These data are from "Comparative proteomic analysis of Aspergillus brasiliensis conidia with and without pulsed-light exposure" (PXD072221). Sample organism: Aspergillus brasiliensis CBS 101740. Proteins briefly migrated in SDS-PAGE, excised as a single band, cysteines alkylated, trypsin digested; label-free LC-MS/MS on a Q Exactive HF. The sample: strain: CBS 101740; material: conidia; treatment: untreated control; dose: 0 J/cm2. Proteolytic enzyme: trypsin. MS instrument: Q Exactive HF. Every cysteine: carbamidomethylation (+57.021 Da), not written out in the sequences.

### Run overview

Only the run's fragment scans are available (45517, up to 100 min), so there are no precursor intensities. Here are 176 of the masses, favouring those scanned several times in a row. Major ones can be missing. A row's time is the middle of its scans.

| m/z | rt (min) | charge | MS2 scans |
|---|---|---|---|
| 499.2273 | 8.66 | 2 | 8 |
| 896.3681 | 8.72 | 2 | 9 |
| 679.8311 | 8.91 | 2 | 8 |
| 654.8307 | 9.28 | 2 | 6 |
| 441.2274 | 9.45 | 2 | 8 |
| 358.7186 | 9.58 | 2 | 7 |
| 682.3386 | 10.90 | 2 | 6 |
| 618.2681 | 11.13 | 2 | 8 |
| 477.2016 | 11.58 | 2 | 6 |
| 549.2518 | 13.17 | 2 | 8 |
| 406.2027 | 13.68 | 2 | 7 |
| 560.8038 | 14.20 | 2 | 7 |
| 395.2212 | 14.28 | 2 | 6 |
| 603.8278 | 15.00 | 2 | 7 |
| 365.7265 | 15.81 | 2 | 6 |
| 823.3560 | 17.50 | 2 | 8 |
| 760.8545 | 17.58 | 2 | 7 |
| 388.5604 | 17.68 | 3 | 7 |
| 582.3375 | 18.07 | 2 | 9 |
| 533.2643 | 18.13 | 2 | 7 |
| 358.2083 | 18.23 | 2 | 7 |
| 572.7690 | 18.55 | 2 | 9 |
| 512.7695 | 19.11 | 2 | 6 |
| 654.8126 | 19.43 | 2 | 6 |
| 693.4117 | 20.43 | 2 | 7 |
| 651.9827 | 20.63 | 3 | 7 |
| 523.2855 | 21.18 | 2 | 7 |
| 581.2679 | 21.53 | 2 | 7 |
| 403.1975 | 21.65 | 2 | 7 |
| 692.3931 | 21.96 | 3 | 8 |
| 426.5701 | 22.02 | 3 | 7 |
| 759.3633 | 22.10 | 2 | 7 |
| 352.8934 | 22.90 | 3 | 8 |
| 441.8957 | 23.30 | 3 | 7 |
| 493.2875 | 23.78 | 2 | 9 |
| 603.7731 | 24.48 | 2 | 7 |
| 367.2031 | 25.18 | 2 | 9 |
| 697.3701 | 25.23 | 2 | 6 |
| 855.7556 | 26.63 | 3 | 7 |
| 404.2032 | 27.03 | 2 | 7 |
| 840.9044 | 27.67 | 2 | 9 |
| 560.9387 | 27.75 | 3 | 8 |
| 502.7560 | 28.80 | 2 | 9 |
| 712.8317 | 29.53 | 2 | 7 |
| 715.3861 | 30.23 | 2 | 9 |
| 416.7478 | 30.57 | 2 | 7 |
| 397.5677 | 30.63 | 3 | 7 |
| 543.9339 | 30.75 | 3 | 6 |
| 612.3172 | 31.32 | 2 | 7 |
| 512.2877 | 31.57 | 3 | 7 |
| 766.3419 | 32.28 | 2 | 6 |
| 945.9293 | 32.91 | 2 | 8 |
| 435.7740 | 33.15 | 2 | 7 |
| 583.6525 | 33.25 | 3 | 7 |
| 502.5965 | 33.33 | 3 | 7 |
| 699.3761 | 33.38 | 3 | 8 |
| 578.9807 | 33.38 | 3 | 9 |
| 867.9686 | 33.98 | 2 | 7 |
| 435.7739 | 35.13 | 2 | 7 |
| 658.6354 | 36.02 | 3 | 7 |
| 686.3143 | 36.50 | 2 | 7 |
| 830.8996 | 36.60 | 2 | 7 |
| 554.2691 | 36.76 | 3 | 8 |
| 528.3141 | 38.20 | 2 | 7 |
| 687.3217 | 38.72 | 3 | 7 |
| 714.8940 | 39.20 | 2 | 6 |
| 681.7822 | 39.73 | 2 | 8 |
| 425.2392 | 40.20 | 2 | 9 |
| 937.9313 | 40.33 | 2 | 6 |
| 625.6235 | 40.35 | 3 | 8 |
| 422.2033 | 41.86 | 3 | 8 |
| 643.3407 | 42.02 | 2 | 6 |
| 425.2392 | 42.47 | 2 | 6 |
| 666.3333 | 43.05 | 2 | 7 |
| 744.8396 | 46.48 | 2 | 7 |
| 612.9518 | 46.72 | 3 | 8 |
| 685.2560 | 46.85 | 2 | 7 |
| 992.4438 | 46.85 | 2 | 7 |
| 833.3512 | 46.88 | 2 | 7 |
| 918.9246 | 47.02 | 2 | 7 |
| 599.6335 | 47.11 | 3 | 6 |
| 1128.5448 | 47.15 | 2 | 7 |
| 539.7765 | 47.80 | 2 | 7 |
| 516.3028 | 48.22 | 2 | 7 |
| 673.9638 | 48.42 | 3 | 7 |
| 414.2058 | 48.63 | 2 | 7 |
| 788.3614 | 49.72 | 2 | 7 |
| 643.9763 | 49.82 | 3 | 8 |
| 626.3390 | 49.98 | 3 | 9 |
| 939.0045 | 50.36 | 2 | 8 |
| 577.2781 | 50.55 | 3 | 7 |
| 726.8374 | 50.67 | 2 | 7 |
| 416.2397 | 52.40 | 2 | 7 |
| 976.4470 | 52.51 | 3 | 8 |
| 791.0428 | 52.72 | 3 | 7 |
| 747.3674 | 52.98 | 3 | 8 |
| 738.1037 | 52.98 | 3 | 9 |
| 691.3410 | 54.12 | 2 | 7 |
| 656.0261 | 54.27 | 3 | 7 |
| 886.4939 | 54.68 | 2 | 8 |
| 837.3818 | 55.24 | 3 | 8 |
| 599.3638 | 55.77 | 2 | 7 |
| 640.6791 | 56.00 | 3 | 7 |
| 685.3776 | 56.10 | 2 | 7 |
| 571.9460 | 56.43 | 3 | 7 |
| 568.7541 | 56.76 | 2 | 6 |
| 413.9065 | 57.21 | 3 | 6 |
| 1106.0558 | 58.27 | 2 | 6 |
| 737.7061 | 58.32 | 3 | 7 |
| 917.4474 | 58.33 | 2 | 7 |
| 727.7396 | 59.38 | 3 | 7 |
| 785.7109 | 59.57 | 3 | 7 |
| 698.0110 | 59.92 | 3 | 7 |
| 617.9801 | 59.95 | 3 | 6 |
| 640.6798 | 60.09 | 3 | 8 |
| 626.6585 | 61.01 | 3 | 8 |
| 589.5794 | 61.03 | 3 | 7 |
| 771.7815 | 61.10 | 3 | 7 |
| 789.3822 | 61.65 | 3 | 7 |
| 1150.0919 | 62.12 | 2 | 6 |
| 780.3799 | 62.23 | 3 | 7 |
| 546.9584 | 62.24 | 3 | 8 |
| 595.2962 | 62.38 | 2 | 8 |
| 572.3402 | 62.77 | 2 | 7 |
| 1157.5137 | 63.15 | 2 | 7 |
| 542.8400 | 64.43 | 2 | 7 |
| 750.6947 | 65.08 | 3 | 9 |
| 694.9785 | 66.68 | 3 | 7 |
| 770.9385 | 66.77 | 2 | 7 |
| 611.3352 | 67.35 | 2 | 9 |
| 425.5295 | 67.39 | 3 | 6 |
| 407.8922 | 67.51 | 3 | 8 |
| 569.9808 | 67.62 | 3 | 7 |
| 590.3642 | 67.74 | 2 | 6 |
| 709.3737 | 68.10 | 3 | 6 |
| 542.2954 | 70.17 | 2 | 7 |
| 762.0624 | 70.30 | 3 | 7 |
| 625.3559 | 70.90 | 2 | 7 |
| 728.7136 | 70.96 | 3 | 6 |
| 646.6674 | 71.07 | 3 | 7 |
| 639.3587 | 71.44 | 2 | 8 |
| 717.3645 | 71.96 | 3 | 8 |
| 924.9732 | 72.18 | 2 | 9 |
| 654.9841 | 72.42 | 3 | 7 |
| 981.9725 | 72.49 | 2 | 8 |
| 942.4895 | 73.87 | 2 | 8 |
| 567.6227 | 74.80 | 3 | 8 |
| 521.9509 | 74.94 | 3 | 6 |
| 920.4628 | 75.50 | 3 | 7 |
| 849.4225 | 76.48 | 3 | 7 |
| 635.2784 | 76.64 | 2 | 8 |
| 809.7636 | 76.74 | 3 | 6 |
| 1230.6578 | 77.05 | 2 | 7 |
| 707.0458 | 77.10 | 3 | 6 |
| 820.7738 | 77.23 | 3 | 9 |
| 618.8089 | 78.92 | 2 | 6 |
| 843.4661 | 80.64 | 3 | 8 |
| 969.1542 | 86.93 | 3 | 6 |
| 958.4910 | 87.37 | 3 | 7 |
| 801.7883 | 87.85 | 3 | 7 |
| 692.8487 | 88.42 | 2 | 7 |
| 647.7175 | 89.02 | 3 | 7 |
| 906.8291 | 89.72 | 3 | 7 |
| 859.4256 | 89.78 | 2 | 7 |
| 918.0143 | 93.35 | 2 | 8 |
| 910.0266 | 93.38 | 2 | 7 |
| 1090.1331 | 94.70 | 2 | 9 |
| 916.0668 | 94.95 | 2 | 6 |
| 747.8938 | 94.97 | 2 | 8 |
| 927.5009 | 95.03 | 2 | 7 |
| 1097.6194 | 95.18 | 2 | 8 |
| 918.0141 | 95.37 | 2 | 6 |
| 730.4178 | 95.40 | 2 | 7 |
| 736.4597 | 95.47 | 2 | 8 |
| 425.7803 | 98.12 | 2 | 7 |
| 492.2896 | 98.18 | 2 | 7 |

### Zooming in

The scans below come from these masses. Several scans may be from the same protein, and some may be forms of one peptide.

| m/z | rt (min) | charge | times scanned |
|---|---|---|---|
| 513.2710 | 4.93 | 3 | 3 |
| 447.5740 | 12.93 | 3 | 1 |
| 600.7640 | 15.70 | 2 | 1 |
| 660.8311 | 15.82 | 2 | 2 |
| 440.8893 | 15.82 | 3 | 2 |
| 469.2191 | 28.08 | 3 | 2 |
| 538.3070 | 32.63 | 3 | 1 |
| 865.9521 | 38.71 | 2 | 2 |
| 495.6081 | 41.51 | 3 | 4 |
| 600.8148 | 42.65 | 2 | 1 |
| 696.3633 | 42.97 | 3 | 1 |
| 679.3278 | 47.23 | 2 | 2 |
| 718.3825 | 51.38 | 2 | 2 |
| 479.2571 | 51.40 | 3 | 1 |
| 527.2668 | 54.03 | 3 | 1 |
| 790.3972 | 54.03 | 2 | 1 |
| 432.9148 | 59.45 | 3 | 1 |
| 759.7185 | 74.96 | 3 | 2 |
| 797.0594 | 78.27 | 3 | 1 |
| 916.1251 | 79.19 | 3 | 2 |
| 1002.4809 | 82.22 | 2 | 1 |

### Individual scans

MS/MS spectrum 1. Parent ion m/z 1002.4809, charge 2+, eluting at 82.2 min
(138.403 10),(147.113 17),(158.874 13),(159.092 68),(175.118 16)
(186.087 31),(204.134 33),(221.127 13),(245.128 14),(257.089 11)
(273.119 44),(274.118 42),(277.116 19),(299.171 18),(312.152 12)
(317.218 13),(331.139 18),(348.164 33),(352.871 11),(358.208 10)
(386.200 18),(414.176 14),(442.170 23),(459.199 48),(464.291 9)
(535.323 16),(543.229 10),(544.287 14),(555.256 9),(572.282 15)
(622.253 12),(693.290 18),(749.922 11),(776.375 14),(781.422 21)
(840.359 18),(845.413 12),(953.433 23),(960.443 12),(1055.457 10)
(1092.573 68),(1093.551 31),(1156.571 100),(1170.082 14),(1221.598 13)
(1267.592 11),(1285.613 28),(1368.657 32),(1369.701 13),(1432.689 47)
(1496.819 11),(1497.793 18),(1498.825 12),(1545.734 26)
Top candidate: WSGQIFEPVDYM[Oxidation]AFIGK
ID confidence: near certain
Protein: Rieske domain-containing protein (ASPBRDRAFT_43625, A0A1L9UKJ0)
Peak labels:
* 147.113 = y1+
* 159.092 = imm W
* 186.087 = GQ internal
* 204.134 = y2+
* 273.119 = SGQ internal
* 274.118 = b2+
* 277.116 = FE internal
* 299.171 = GQI internal
* 317.218 = y3+
* 331.139 = b3+
* 386.200 = SGQI internal
* 442.170 = b4-NH3+
* 459.199 = b4+
* 464.291 = y4+
* 535.323 = y5+
* 544.287 = a5+
* 555.256 = b5-NH3+
* 572.282 = b5+
* 622.253 = PVDYM[Oxidation] internal
* 693.290 = PVDYM[Oxidation]A internal
* 781.422 = y7-CH4SO+
* 845.413 = y7+
* 960.443 = y8+
* 1092.573 = y10-CH4SO+
* 1156.571 = y10+
* 1267.592 = y11-H2O+
* 1285.613 = y11+
* 1432.689 = y12+

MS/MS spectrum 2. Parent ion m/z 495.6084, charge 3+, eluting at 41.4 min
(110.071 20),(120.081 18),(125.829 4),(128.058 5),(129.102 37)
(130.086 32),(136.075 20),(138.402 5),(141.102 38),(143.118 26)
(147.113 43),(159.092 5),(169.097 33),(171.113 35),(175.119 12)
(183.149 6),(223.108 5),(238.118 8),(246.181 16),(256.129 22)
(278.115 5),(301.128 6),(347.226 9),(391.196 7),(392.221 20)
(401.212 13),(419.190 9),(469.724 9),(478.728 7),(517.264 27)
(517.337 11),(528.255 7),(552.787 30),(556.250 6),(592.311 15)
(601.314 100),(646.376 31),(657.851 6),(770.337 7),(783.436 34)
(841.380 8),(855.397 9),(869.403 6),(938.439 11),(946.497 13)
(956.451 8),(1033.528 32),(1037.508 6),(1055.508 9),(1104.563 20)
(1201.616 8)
Top candidate: LGLPASYHEGLTVK
ID confidence: near certain
Protein: Rieske domain-containing protein (ASPBRDRAFT_43625, A0A1L9UKJ0)
Peak labels:
* 110.071 = imm H
* 129.102 = y1-H2O+
* 130.086 = y1-NH3+
* 136.075 = imm Y
* 141.102 = PA-CO internal
* 143.118 = a2+
* 147.113 = y1+
* 169.097 = PA internal
* 171.113 = b2+
* 238.118 = PAS-H2O internal
* 246.181 = y2+
* 256.129 = PAS internal
* 301.128 = YH internal
* 347.226 = y3+
* 392.221 = y7++
* 401.212 = y11+++
* 419.190 = PASY internal
* 517.264 = y9++
* 517.337 = y5+
* 552.787 = y10++
* 556.250 = PASYH internal
* 592.311 = y11-H2O++
* 601.314 = y11++
* 646.376 = y6+
* 657.851 = y12++
* 783.436 = y7+
* 946.497 = y8+
* 1033.528 = y9+
* 1104.563 = y10+
* 1201.616 = y11+

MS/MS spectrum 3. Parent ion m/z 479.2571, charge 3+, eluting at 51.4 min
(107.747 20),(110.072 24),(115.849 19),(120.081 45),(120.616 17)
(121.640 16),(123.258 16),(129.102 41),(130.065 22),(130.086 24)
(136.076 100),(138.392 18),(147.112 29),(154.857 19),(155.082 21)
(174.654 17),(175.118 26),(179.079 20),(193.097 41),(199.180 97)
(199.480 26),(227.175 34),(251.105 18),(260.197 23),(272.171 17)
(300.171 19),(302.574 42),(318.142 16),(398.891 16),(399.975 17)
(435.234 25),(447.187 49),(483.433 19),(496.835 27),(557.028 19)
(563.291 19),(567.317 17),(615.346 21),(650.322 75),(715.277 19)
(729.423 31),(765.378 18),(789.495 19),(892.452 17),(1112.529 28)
Top candidate: ILPGYEISQYPR
ID confidence: near certain
Protein: Rieske domain-containing protein (ASPBRDRAFT_43625, A0A1L9UKJ0)
Peak labels:
* 136.076 = imm Y
* 175.118 = y1+
* 199.180 = a2+
* 227.175 = b2+
* 272.171 = y2+
* 318.142 = PGY internal
* 435.234 = y3+
* 447.187 = PGYE internal
* 563.291 = y4+
* 650.322 = y5+
* 892.452 = y7+
* 1112.529 = y9+

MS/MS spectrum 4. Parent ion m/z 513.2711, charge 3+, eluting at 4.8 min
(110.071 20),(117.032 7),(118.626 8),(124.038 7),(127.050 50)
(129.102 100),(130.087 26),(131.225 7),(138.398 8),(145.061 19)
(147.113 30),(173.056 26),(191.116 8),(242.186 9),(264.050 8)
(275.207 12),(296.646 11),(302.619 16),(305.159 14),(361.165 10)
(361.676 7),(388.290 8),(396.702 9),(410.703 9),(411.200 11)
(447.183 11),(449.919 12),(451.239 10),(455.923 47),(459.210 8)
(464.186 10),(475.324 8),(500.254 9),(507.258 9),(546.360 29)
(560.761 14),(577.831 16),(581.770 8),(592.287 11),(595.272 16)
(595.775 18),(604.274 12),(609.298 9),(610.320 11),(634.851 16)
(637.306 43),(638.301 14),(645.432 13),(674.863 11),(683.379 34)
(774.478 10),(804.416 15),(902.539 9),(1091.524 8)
Top candidate: GDPNHDKEVASLKK
ID confidence: near certain
Protein: Rieske domain-containing protein (ASPBRDRAFT_43625, A0A1L9UKJ0)
Peak labels:
* 110.071 = imm H
* 129.102 = y1-H2O+
* 130.087 = y1-NH3+
* 145.061 = a2+
* 147.113 = y1+
* 173.056 = b2+
* 275.207 = y2+
* 388.290 = y3+
* 455.923 = y12+++
* 464.186 = DPNH internal
* 475.324 = y4+
* 546.360 = y5+
* 577.831 = y10++
* 592.287 = PNHDK internal
* 634.851 = y11++
* 645.432 = y6+
* 674.863 = y12-NH3++
* 683.379 = y12++
* 774.478 = y7+

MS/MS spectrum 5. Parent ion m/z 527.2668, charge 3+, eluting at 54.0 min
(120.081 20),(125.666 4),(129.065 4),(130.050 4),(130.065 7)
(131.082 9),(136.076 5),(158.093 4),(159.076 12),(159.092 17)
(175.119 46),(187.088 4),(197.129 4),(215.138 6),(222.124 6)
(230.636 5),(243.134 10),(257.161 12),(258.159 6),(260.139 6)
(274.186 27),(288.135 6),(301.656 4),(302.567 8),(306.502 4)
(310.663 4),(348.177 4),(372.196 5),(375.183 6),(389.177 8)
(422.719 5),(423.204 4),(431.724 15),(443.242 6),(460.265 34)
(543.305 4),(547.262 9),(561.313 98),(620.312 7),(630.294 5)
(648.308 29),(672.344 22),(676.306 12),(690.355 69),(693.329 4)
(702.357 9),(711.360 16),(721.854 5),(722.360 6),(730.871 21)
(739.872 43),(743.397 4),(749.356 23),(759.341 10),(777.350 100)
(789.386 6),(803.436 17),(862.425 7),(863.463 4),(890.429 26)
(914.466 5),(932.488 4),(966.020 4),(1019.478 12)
Top candidate: TGGRFEELETWVR
ID confidence: near certain
Protein: Rieske domain-containing protein (ASPBRDRAFT_43625, A0A1L9UKJ0)
Peak labels:
* 120.081 = imm F
* 131.082 = a2+
* 158.093 = y1-NH3+
* 159.076 = b2+
* 159.092 = imm W
* 175.119 = y1+
* 215.138 = EL-CO internal
* 222.124 = y3-NH3++
* 230.636 = y3++
* 243.134 = EL internal
* 257.161 = y2-NH3+
* 260.139 = b5++
* 274.186 = y2+
* 288.135 = TW internal
* 372.196 = b4+
* 389.177 = b7++
* 443.242 = y3-NH3+
* 460.265 = y3+
* 543.305 = y4-H2O+
* 561.313 = y4+
* 620.312 = a6+
* 630.294 = b6-H2O+
* 648.308 = b6+
* 672.344 = y5-H2O+
* 690.355 = y5+
* 702.357 = y11-H2O++
* 711.360 = y11++
* 730.871 = y12-H2O++
* 739.872 = y12++
* 749.356 = a7+
* 759.341 = b7-H2O+
* 777.350 = b7+
* 803.436 = y6+
* 890.429 = b8+
* 914.466 = y7-H2O+
* 932.488 = y7+
* 1019.478 = b9+

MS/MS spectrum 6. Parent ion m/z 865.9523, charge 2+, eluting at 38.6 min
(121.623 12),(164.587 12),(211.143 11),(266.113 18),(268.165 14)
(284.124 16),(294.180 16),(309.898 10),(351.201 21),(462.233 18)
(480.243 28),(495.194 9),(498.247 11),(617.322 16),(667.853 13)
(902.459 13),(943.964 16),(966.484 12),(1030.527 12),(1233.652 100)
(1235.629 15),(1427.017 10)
Top candidate: EGPLTPVAVYKDEQGK
ID confidence: very likely
Protein: Rieske domain-containing protein (ASPBRDRAFT_43625, A0A1L9UKJ0)
Peak labels:
* 211.143 = PL internal
* 266.113 = b3-H2O+
* 268.165 = GPL internal
* 284.124 = b3+
* 480.243 = b5-H2O+
* 498.247 = b5+
* 617.322 = y11++
* 667.853 = y12++
* 966.484 = y8+
* 1233.652 = y11+

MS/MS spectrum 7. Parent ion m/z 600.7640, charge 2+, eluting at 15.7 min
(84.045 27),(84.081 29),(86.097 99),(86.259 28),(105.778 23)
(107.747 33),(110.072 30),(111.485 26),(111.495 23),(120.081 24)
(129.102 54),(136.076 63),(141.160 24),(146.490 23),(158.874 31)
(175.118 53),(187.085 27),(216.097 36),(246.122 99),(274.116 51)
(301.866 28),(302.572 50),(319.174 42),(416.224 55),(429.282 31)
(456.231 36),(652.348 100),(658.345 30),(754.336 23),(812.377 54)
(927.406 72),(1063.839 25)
Top candidate: SWDCPVHGSR
ID confidence: near certain
Protein: Rieske domain-containing protein (ASPBRDRAFT_43625, A0A1L9UKJ0)
Peak labels:
* 110.072 = imm H
* 175.118 = y1+
* 246.122 = a2+
* 274.116 = b2+
* 319.174 = y3+
* 456.231 = y4+
* 652.348 = y6+
* 812.377 = y7+
* 927.406 = y8+

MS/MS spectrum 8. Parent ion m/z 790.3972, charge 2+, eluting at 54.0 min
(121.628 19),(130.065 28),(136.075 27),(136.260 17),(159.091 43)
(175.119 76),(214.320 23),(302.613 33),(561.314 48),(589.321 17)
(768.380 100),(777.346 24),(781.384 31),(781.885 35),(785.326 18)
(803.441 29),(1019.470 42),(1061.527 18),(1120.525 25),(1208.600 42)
The same neutral mass as scan 5, at another charge and at about the same time. Shared peaks include scan 5's b7+, b9+, y1+, y4+ and y6+.
Top candidate: TGGRFEELETWVR
ID confidence: near certain
Protein: Rieske domain-containing protein (ASPBRDRAFT_43625, A0A1L9UKJ0)
Peak labels:
* 159.091 = imm W
* 175.119 = y1+
* 561.314 = y4+
* 777.346 = b7+
* 781.384 = parent-H2O++
* 781.885 = parent-NH3++
* 803.441 = y6+
* 1019.470 = b9+
* 1061.527 = y8+
* 1120.525 = b10+
* 1208.600 = y9+

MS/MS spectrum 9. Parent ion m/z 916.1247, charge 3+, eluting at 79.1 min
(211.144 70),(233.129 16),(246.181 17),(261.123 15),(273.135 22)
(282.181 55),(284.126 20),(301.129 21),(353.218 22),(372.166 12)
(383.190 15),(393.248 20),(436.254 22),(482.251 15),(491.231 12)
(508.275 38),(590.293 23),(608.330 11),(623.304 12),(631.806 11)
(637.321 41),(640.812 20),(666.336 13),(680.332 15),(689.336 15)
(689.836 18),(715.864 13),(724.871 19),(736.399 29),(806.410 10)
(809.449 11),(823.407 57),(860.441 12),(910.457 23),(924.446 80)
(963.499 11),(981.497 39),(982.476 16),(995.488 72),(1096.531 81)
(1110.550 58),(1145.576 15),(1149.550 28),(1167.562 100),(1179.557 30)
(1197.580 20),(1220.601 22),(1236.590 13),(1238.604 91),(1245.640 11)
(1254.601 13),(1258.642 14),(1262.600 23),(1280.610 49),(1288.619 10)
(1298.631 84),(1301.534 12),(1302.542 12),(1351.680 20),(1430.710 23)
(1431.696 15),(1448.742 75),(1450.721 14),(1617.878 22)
Top candidate: KPYFTVSSAESTPLAATATWEDFVK
ID confidence: near certain
Protein: Nucleoside phosphorylase domain-containing protein (ASPBRDRAFT_656341, A0A1L9V2I8)
Peak labels:
* 211.144 = PL internal
* 233.129 = PY-CO internal
* 246.181 = y2+
* 261.123 = PY internal
* 282.181 = PLA internal
* 353.218 = PLAA internal
* 393.248 = y3+
* 482.251 = b9-H2O++
* 508.275 = y4+
* 590.293 = b11-H2O++
* 637.321 = y5+
* 640.812 = b12-H2O++
* 689.336 = b13-H2O++
* 689.836 = b13-NH3++
* 715.864 = y13-H2O++
* 724.871 = y13++
* 736.399 = b6+
* 806.410 = b7-NH3+
* 823.407 = y6+
* 910.457 = b8+
* 924.446 = y7+
* 963.499 = b9-H2O+
* 981.497 = b9+
* 995.488 = y8+
* 1096.531 = y9+
* 1110.550 = b10+
* 1149.550 = y10-H2O+
* 1167.562 = y10+
* 1179.557 = y22++
* 1197.580 = b11+
* 1220.601 = y11-H2O+
* 1238.604 = y11+
* 1280.610 = b12-H2O+
* 1298.631 = b12+
* 1351.680 = y12+
* 1430.710 = y13-H2O+
* 1431.696 = y13-NH3+
* 1448.742 = y13+

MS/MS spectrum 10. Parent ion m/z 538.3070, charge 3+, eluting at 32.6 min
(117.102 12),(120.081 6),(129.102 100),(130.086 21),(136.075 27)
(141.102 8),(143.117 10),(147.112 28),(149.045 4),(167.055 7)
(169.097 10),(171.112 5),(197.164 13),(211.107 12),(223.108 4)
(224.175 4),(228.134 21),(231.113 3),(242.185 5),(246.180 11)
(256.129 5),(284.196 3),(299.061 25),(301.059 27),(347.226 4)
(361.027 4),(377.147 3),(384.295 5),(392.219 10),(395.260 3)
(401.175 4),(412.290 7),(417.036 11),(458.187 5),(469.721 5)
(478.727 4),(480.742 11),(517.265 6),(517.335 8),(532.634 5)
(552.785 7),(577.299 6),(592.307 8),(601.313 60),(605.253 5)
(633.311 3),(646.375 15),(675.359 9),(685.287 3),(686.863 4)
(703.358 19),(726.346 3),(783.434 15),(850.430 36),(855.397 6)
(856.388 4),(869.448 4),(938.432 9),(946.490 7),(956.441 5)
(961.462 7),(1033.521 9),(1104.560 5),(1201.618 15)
Relative to scan 2, the neutral mass is about 128.10 Da heavier. Shared peaks include scan 2's y7++, y8+, y9+, y9++, y10+, y10++, y11+ and y11++.
Top candidate: KLGLPASYHEGLTVK
ID confidence: near certain
Protein: Rieske domain-containing protein (ASPBRDRAFT_43625, A0A1L9UKJ0)
Peak labels:
* 129.102 = y1-H2O+
* 130.086 = y1-NH3+
* 136.075 = imm Y
* 141.102 = b3-H2O++
* 143.117 = LG-CO internal
* 147.112 = y1+
* 169.097 = PA internal
* 171.112 = LG internal
* 224.175 = b2-H2O+
* 242.185 = b2+
* 246.180 = y2+
* 256.129 = PAS internal
* 284.196 = LGL internal
* 347.226 = y3+
* 384.295 = a4+
* 392.219 = y7++
* 395.260 = b4-NH3+
* 412.290 = b4+
* 517.265 = y9++
* 517.335 = y5+
* 532.634 = parent-NH3+++
* 552.785 = y10++
* 577.299 = b11++
* 592.307 = y11-H2O++
* 601.313 = y11++
* 646.375 = y6+
* 675.359 = b13-H2O++
* 685.287 = PASYHE internal
* 783.434 = y7+
* 946.490 = y8+
* 1033.521 = y9+
* 1104.560 = y10+
* 1201.618 = y11+

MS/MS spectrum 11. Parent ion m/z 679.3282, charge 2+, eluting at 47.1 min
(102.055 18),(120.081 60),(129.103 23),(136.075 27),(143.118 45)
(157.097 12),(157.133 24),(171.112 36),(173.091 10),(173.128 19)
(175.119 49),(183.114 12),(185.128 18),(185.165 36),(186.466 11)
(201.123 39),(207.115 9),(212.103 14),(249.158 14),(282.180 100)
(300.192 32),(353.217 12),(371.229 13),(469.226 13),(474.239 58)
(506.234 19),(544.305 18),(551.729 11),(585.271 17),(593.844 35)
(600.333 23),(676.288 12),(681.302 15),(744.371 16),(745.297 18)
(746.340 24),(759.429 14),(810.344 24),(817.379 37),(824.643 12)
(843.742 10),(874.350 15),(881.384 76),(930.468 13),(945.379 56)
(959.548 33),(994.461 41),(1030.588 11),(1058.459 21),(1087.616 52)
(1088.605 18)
Top candidate: LSVIAEM[Oxidation]EFM[Oxidation]R
ID confidence: near certain
Protein: Rieske domain-containing protein (ASPBRDRAFT_43625, A0A1L9UKJ0)
Peak labels:
* 102.055 = imm E
* 120.081 = imm F
* 173.128 = a2+
* 175.119 = y1+
* 183.114 = b2-H2O+
* 201.123 = b2+
* 282.180 = b3-H2O+
* 300.192 = b3+
* 371.229 = SVIA internal
* 469.226 = y3+
* 681.302 = y5-CH4SO+
* 745.297 = y5+
* 810.344 = y6-CH4SO+
* 874.350 = y6+
* 881.384 = y7-CH4SO+
* 945.379 = y7+
* 994.461 = y8-CH4SO+
* 1058.459 = y8+

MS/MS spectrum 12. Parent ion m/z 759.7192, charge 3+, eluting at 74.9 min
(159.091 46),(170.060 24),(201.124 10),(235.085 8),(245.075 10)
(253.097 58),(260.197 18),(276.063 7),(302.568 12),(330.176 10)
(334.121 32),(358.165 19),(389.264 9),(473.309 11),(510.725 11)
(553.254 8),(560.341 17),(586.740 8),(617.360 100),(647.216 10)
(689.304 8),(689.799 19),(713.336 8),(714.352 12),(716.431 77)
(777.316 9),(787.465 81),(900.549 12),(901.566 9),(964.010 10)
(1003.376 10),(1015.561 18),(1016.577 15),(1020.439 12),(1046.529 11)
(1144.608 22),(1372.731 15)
Top candidate: WM[Oxidation]QSDIKDIEDLAVGSGGVIK
ID confidence: near certain
Protein: Rieske domain-containing protein (ASPBRDRAFT_43625, A0A1L9UKJ0)
Peak labels:
* 159.091 = imm W
* 245.075 = ED internal
* 260.197 = y2+
* 334.121 = b2+
* 473.309 = y5+
* 510.725 = b8++
* 560.341 = y6+
* 617.360 = y7+
* 647.216 = b5-NH3+
* 689.304 = b11++
* 716.431 = y8+
* 777.316 = b6+
* 787.465 = y9+
* 900.549 = y10+
* 964.010 = y19-NH3++
* 1015.561 = y11+
* 1020.439 = b8+
* 1144.608 = y12+
* 1372.731 = y14+

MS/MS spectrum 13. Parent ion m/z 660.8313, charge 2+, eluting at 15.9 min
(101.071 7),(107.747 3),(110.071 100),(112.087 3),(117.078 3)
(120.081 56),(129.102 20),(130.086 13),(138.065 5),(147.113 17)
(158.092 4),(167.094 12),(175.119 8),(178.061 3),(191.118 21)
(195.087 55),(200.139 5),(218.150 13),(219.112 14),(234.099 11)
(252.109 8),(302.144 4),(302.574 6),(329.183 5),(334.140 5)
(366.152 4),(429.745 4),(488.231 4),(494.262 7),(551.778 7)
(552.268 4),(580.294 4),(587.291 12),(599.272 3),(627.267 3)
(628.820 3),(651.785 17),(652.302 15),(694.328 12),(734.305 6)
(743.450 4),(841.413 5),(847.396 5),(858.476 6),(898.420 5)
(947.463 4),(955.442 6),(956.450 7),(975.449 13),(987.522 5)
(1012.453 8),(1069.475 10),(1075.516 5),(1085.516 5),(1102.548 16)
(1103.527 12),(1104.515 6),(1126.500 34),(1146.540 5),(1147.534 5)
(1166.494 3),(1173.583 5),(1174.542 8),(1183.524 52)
Top candidate: FADEDRIQQAK
ID confidence: near certain
Protein: Nucleoside phosphorylase domain-containing protein (ASPBRDRAFT_656341, A0A1L9V2I8)
Peak labels:
* 101.071 = imm Q
* 112.087 = imm R-NH3
* 120.081 = imm F
* 129.102 = y1-H2O+
* 130.086 = y1-NH3+
* 147.113 = y1+
* 191.118 = a2+
* 200.139 = y2-H2O+
* 218.150 = y2+
* 219.112 = b2+
* 329.183 = y3-NH3+
* 334.140 = b3+
* 429.745 = y7++
* 488.231 = b8++
* 494.262 = y8++
* 551.778 = y9++
* 552.268 = b9++
* 587.291 = y10++
* 734.305 = b6+
* 743.450 = y6+
* 847.396 = b7+
* 858.476 = y7+
* 947.463 = a8+
* 975.449 = b8+
* 987.522 = y8+
* 1075.516 = a9+
* 1085.516 = b9-H2O+
* 1102.548 = y9+
* 1103.527 = b9+
* 1173.583 = y10+
* 1174.542 = b10+
Probably mixed in: HGGGGGGFGGGGFGSR [z=2] - y1+ 175.119, b2+ 195.087, b3+ 252.109, b5+ 366.152, b8+ 627.267, y8+ 694.328, y10+ 898.420, y11+ 955.442, y12+ 1012.453, y13+ 1069.475, y14+ 1126.500, y15+ 1183.524

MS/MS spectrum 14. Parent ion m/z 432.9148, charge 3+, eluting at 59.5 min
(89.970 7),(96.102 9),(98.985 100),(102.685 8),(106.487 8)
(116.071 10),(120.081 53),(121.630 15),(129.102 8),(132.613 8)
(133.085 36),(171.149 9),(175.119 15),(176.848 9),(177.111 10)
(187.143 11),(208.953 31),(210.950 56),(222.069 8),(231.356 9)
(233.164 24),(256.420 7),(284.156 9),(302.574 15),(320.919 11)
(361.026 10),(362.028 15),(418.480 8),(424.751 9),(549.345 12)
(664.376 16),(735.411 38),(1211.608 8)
Top candidate: IFSTIADVFKR
ID confidence: near certain
Protein: Histidine--tRNA ligase, mitochondrial (ASPBRDRAFT_119964, A0A1L9USG8)
Peak labels:
* 120.081 = imm F
* 175.119 = y1+
* 233.164 = a2+
* 424.751 = y7++
* 549.345 = y4+
* 664.376 = y5+
* 735.411 = y6+

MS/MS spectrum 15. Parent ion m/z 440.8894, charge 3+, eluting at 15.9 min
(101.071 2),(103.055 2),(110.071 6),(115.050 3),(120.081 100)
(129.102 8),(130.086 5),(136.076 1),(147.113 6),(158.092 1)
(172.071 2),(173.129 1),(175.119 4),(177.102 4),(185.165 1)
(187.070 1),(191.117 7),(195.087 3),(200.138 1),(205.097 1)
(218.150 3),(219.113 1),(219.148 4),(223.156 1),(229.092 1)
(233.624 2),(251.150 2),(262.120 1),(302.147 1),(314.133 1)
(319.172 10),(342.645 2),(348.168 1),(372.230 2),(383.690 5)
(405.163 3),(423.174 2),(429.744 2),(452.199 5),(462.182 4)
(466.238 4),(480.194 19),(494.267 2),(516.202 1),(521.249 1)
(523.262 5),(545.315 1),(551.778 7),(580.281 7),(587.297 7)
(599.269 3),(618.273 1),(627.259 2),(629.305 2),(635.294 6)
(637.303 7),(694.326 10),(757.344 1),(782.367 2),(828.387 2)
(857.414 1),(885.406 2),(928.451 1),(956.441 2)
Same neutral mass as scan 13, in a different charge state and at about the same time. Recurring here: that scan's b2+, y1+, y2+, y7++, y8++, y9++ and y10++.
Top candidate: FADEDRIQQAK
ID confidence: near certain
Protein: Nucleoside phosphorylase domain-containing protein (ASPBRDRAFT_656341, A0A1L9V2I8)
Peak labels:
* 101.071 = imm Q
* 120.081 = imm F
* 129.102 = y1-H2O+
* 130.086 = y1-NH3+
* 147.113 = y1+
* 187.070 = AD internal
* 191.117 = a2+
* 200.138 = y2-H2O+
* 218.150 = y2+
* 219.113 = b2+
* 372.230 = y6++
* 429.744 = y7++
* 494.267 = y8++
* 516.202 = DEDR internal
* 551.778 = y9++
* 587.297 = y10++
Probably mixed in: HGGGGGGFGGGGFGSR [z=3] - y1+ 175.119, b2+ 195.087, y3+ 319.172, b6+ 423.174, y4+ 466.238, b7+ 480.194, y5+ 523.262, y6+ 580.281, y7+ 637.303, y8+ 694.326

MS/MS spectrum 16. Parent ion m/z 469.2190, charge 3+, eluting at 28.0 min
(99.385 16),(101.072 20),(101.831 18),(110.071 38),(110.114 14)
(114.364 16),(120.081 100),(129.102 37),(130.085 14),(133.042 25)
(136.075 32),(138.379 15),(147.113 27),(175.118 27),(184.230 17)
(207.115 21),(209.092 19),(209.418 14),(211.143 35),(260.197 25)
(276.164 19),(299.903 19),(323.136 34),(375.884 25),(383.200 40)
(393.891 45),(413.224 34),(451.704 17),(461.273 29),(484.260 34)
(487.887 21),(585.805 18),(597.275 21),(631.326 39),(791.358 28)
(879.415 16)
Top candidate: QPNFQCFAHTR
ID confidence: near certain
Protein: Rieske domain-containing protein (ASPBRDRAFT_43625, A0A1L9UKJ0)
Peak labels:
* 101.072 = a1+
* 110.071 = imm H
* 120.081 = imm F
* 133.042 = imm C(cam)
* 175.118 = y1+
* 207.115 = y3++
* 209.092 = b2-NH3+
* 276.164 = y2+
* 323.136 = b3-NH3+
* 413.224 = y3+
* 451.704 = y7-NH3++
* 484.260 = y4+
* 597.275 = b5-H2O+
* 631.326 = y5+
* 791.358 = y6+

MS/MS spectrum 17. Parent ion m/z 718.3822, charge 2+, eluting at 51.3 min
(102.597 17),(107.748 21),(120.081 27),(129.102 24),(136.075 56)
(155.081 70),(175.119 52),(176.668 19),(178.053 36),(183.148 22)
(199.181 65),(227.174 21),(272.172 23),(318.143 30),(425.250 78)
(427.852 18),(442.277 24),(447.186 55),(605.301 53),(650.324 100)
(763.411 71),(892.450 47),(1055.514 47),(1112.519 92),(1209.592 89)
Same neutral mass as scan 3, in a different charge state and at about the same time. Recurring here: that scan's b2+, y1+, y2+, y5+, y7+ and y9+.
Top candidate: ILPGYEISQYPR
ID confidence: near certain
Protein: Rieske domain-containing protein (ASPBRDRAFT_43625, A0A1L9UKJ0)
Peak labels:
* 136.075 = imm Y
* 155.081 = PG internal
* 175.119 = y1+
* 199.181 = a2+
* 227.174 = b2+
* 272.172 = y2+
* 318.143 = PGY internal
* 447.186 = PGYE internal
* 605.301 = y10++
* 650.324 = y5+
* 763.411 = y6+
* 892.450 = y7+
* 1055.514 = y8+
* 1112.519 = y9+
* 1209.592 = y10+

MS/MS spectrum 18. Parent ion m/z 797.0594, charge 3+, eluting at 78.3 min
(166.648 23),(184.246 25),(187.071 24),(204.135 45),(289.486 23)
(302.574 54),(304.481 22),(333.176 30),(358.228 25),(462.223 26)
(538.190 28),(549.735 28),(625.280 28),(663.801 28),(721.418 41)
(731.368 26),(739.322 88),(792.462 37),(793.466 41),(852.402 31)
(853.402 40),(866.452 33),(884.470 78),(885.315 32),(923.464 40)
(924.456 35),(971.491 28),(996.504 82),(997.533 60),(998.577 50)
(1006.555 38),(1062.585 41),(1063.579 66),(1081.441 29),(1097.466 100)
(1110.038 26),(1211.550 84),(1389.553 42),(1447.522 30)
Top candidate: EGIKLEDVIFGDM[Oxidation]AINYEEGK picked at isotope +3
ID confidence: very likely
Protein: Nucleoside phosphorylase domain-containing protein (ASPBRDRAFT_656341, A0A1L9V2I8)
Peak labels:
* 187.071 = b2+
* 204.135 = y2+
* 333.176 = y3+
* 462.223 = y4+
* 625.280 = y5+
* 739.322 = y6+
* 852.402 = y7+
* 853.402 = y7+ 13C
* 866.452 = b8-H2O+
* 884.470 = b8+

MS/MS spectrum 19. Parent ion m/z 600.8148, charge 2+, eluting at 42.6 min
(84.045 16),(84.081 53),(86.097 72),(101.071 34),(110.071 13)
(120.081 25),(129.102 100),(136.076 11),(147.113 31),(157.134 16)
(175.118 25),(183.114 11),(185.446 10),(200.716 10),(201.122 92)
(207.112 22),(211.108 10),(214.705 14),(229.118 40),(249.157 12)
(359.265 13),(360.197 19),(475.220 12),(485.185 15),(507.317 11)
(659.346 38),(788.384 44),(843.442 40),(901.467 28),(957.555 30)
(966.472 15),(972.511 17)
Top candidate: EVALEAIDNAR
ID confidence: near certain
Protein: Protein-serine/threonine kinase (ASPBRDRAFT_117509, A0A1L9UXH7)
Peak labels:
* 84.045 = imm E-H2O
* 86.097 = imm L/I
* 175.118 = y1+
* 201.122 = a2+
* 211.108 = b2-H2O+
* 229.118 = b2+
* 360.197 = y3+
* 475.220 = y4+
* 659.346 = y6+
* 788.384 = y7+
* 901.467 = y8+
* 972.511 = y9+

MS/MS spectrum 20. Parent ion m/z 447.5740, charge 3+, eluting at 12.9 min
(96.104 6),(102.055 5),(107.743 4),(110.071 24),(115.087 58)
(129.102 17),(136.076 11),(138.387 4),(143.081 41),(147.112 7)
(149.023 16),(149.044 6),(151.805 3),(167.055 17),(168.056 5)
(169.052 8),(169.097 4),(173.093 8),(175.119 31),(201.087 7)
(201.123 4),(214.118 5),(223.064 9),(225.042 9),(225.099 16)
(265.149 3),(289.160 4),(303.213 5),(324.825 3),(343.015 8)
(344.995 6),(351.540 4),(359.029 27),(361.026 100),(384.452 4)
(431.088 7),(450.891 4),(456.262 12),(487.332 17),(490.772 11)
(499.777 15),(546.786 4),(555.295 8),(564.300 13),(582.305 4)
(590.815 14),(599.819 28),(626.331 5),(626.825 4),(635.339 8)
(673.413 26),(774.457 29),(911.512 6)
Top candidate: AAAESHTWALKR
ID confidence: near certain
Protein: Rieske domain-containing protein (ASPBRDRAFT_43625, A0A1L9UKJ0)
Peak labels:
* 102.055 = imm E
* 110.071 = imm H
* 115.087 = a2+
* 143.081 = b2+
* 173.093 = AE-CO internal
* 175.119 = y1+
* 201.087 = AE internal
* 214.118 = b3+
* 225.099 = SH internal
* 303.213 = y2+
* 456.262 = y7++
* 487.332 = y4+
* 490.772 = y8-H2O++
* 499.777 = y8++
* 555.295 = y9-H2O++
* 564.300 = y9++
* 590.815 = y10-H2O++
* 599.819 = y10++
* 626.331 = y11-H2O++
* 626.825 = y11-NH3++
* 635.339 = y11++
* 673.413 = y5+
* 774.457 = y6+
* 911.512 = y7+

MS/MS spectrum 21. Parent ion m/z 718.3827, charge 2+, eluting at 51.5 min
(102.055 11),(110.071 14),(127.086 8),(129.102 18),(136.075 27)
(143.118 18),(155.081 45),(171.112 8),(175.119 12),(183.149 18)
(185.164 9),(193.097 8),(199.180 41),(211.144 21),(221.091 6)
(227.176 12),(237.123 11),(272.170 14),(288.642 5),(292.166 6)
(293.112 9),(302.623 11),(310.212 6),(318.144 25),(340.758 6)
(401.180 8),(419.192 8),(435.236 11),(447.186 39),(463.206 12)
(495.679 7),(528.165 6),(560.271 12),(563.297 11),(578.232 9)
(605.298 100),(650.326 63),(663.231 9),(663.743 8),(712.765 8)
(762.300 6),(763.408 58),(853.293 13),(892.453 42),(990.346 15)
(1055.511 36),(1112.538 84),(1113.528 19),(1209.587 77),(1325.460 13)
The same precursor as scan 17 and at about the same time. Recurring here: that scan's y2+, y5+, y6+, y7+, y8+, y9+, y10+ and y10++.
Top candidate: ILPGYEISQYPR
ID confidence: near certain
Protein: Rieske domain-containing protein (ASPBRDRAFT_43625, A0A1L9UKJ0)
Peak labels:
* 102.055 = imm E
* 127.086 = PG-CO internal
* 136.075 = imm Y
* 155.081 = PG internal
* 175.119 = y1+
* 183.149 = LP-CO internal
* 193.097 = GY-CO internal
* 199.180 = a2+
* 211.144 = LP internal
* 221.091 = GY internal
* 227.176 = b2+
* 272.170 = y2+
* 293.112 = YE internal
* 318.144 = PGY internal
* 435.236 = y3+
* 447.186 = PGYE internal
* 560.271 = PGYEI internal
* 563.297 = y4+
* 605.298 = y10++
* 650.326 = y5+
* 763.408 = y6+
* 892.453 = y7+
* 1055.511 = y8+
* 1112.538 = y9+
* 1209.587 = y10+

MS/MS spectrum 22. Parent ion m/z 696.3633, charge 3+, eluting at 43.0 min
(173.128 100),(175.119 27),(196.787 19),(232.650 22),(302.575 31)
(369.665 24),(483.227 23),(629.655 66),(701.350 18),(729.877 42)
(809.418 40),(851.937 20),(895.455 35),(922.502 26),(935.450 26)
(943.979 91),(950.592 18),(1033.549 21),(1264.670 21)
Top candidate: SLPSMLGHDVQINTQYKR
ID confidence: very likely
Protein: Rieske domain-containing protein (ASPBRDRAFT_43625, A0A1L9UKJ0)
Peak labels:
* 173.128 = a2+
* 175.119 = y1+
* 629.655 = y16+++
* 729.877 = y12++
* 809.418 = y6+
* 851.937 = y14++
* 895.455 = y15++
* 922.502 = y7+
* 943.979 = y16++
* 1033.549 = y8-NH3+
* 1264.670 = y10+

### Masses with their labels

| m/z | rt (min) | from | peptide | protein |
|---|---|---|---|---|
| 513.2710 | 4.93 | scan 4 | GDPNHDKEVASLKK | Rieske domain-containing protein (A0A1L9UKJ0) |
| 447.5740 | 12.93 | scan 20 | AAAESHTWALKR | Rieske domain-containing protein (A0A1L9UKJ0) |
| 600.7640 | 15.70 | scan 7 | SWDCPVHGSR | Rieske domain-containing protein (A0A1L9UKJ0) |
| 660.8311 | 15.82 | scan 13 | FADEDRIQQAK | Nucleoside phosphorylase domain-containing protein (A0A1L9V2I8) |
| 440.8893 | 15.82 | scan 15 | FADEDRIQQAK | Nucleoside phosphorylase domain-containing protein (A0A1L9V2I8) |
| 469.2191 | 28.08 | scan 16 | QPNFQCFAHTR | Rieske domain-containing protein (A0A1L9UKJ0) |
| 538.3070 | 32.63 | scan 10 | KLGLPASYHEGLTVK | Rieske domain-containing protein (A0A1L9UKJ0) |
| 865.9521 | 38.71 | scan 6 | EGPLTPVAVYKDEQGK | Rieske domain-containing protein (A0A1L9UKJ0) |
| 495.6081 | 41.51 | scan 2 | LGLPASYHEGLTVK | Rieske domain-containing protein (A0A1L9UKJ0) |
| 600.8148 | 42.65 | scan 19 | EVALEAIDNAR | Protein-serine/threonine kinase (A0A1L9UXH7) |
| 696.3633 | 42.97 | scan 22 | SLPSMLGHDVQINTQYKR | Rieske domain-containing protein (A0A1L9UKJ0) |
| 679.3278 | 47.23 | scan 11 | LSVIAEM[Oxidation]EFM[Oxidation]R | Rieske domain-containing protein (A0A1L9UKJ0) |
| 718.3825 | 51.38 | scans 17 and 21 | ILPGYEISQYPR | Rieske domain-containing protein (A0A1L9UKJ0) |
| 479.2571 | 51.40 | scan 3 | ILPGYEISQYPR | Rieske domain-containing protein (A0A1L9UKJ0) |
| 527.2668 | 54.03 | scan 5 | TGGRFEELETWVR | Rieske domain-containing protein (A0A1L9UKJ0) |
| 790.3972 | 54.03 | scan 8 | TGGRFEELETWVR | Rieske domain-containing protein (A0A1L9UKJ0) |
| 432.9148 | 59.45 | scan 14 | IFSTIADVFKR | Histidine--tRNA ligase, mitochondrial (A0A1L9USG8) |
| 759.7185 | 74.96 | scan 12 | WM[Oxidation]QSDIKDIEDLAVGSGGVIK | Rieske domain-containing protein (A0A1L9UKJ0) |
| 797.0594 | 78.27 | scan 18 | EGIKLEDVIFGDM[Oxidation]AINYEEGK picked at isotope +3 | Nucleoside phosphorylase domain-containing protein (A0A1L9V2I8) |
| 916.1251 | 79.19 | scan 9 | KPYFTVSSAESTPLAATATWEDFVK | Nucleoside phosphorylase domain-containing protein (A0A1L9V2I8) |
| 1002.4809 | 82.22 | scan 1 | WSGQIFEPVDYM[Oxidation]AFIGK | Rieske domain-containing protein (A0A1L9UKJ0) |

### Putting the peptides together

- Scans 1, 2, 3, 4, 5, 6, 7, 8, 10, 11, 12, 16, 17, 20, 21 and 22: 13 peptides of Rieske domain-containing protein (ASPBRDRAFT_43625, A0A1L9UKJ0). These scans cover residues 106-117, 133-158, 165-179, 215-225, 261-271, 325-337, 350-366, 420-474 and 497-506 of its 539 residues.
- Scans 9, 13, 15 and 18: 3 peptides of Nucleoside phosphorylase domain-containing protein (ASPBRDRAFT_656341, A0A1L9V2I8). These scans cover residues 115-135, 329-339 and 348-372 of its 379 residues.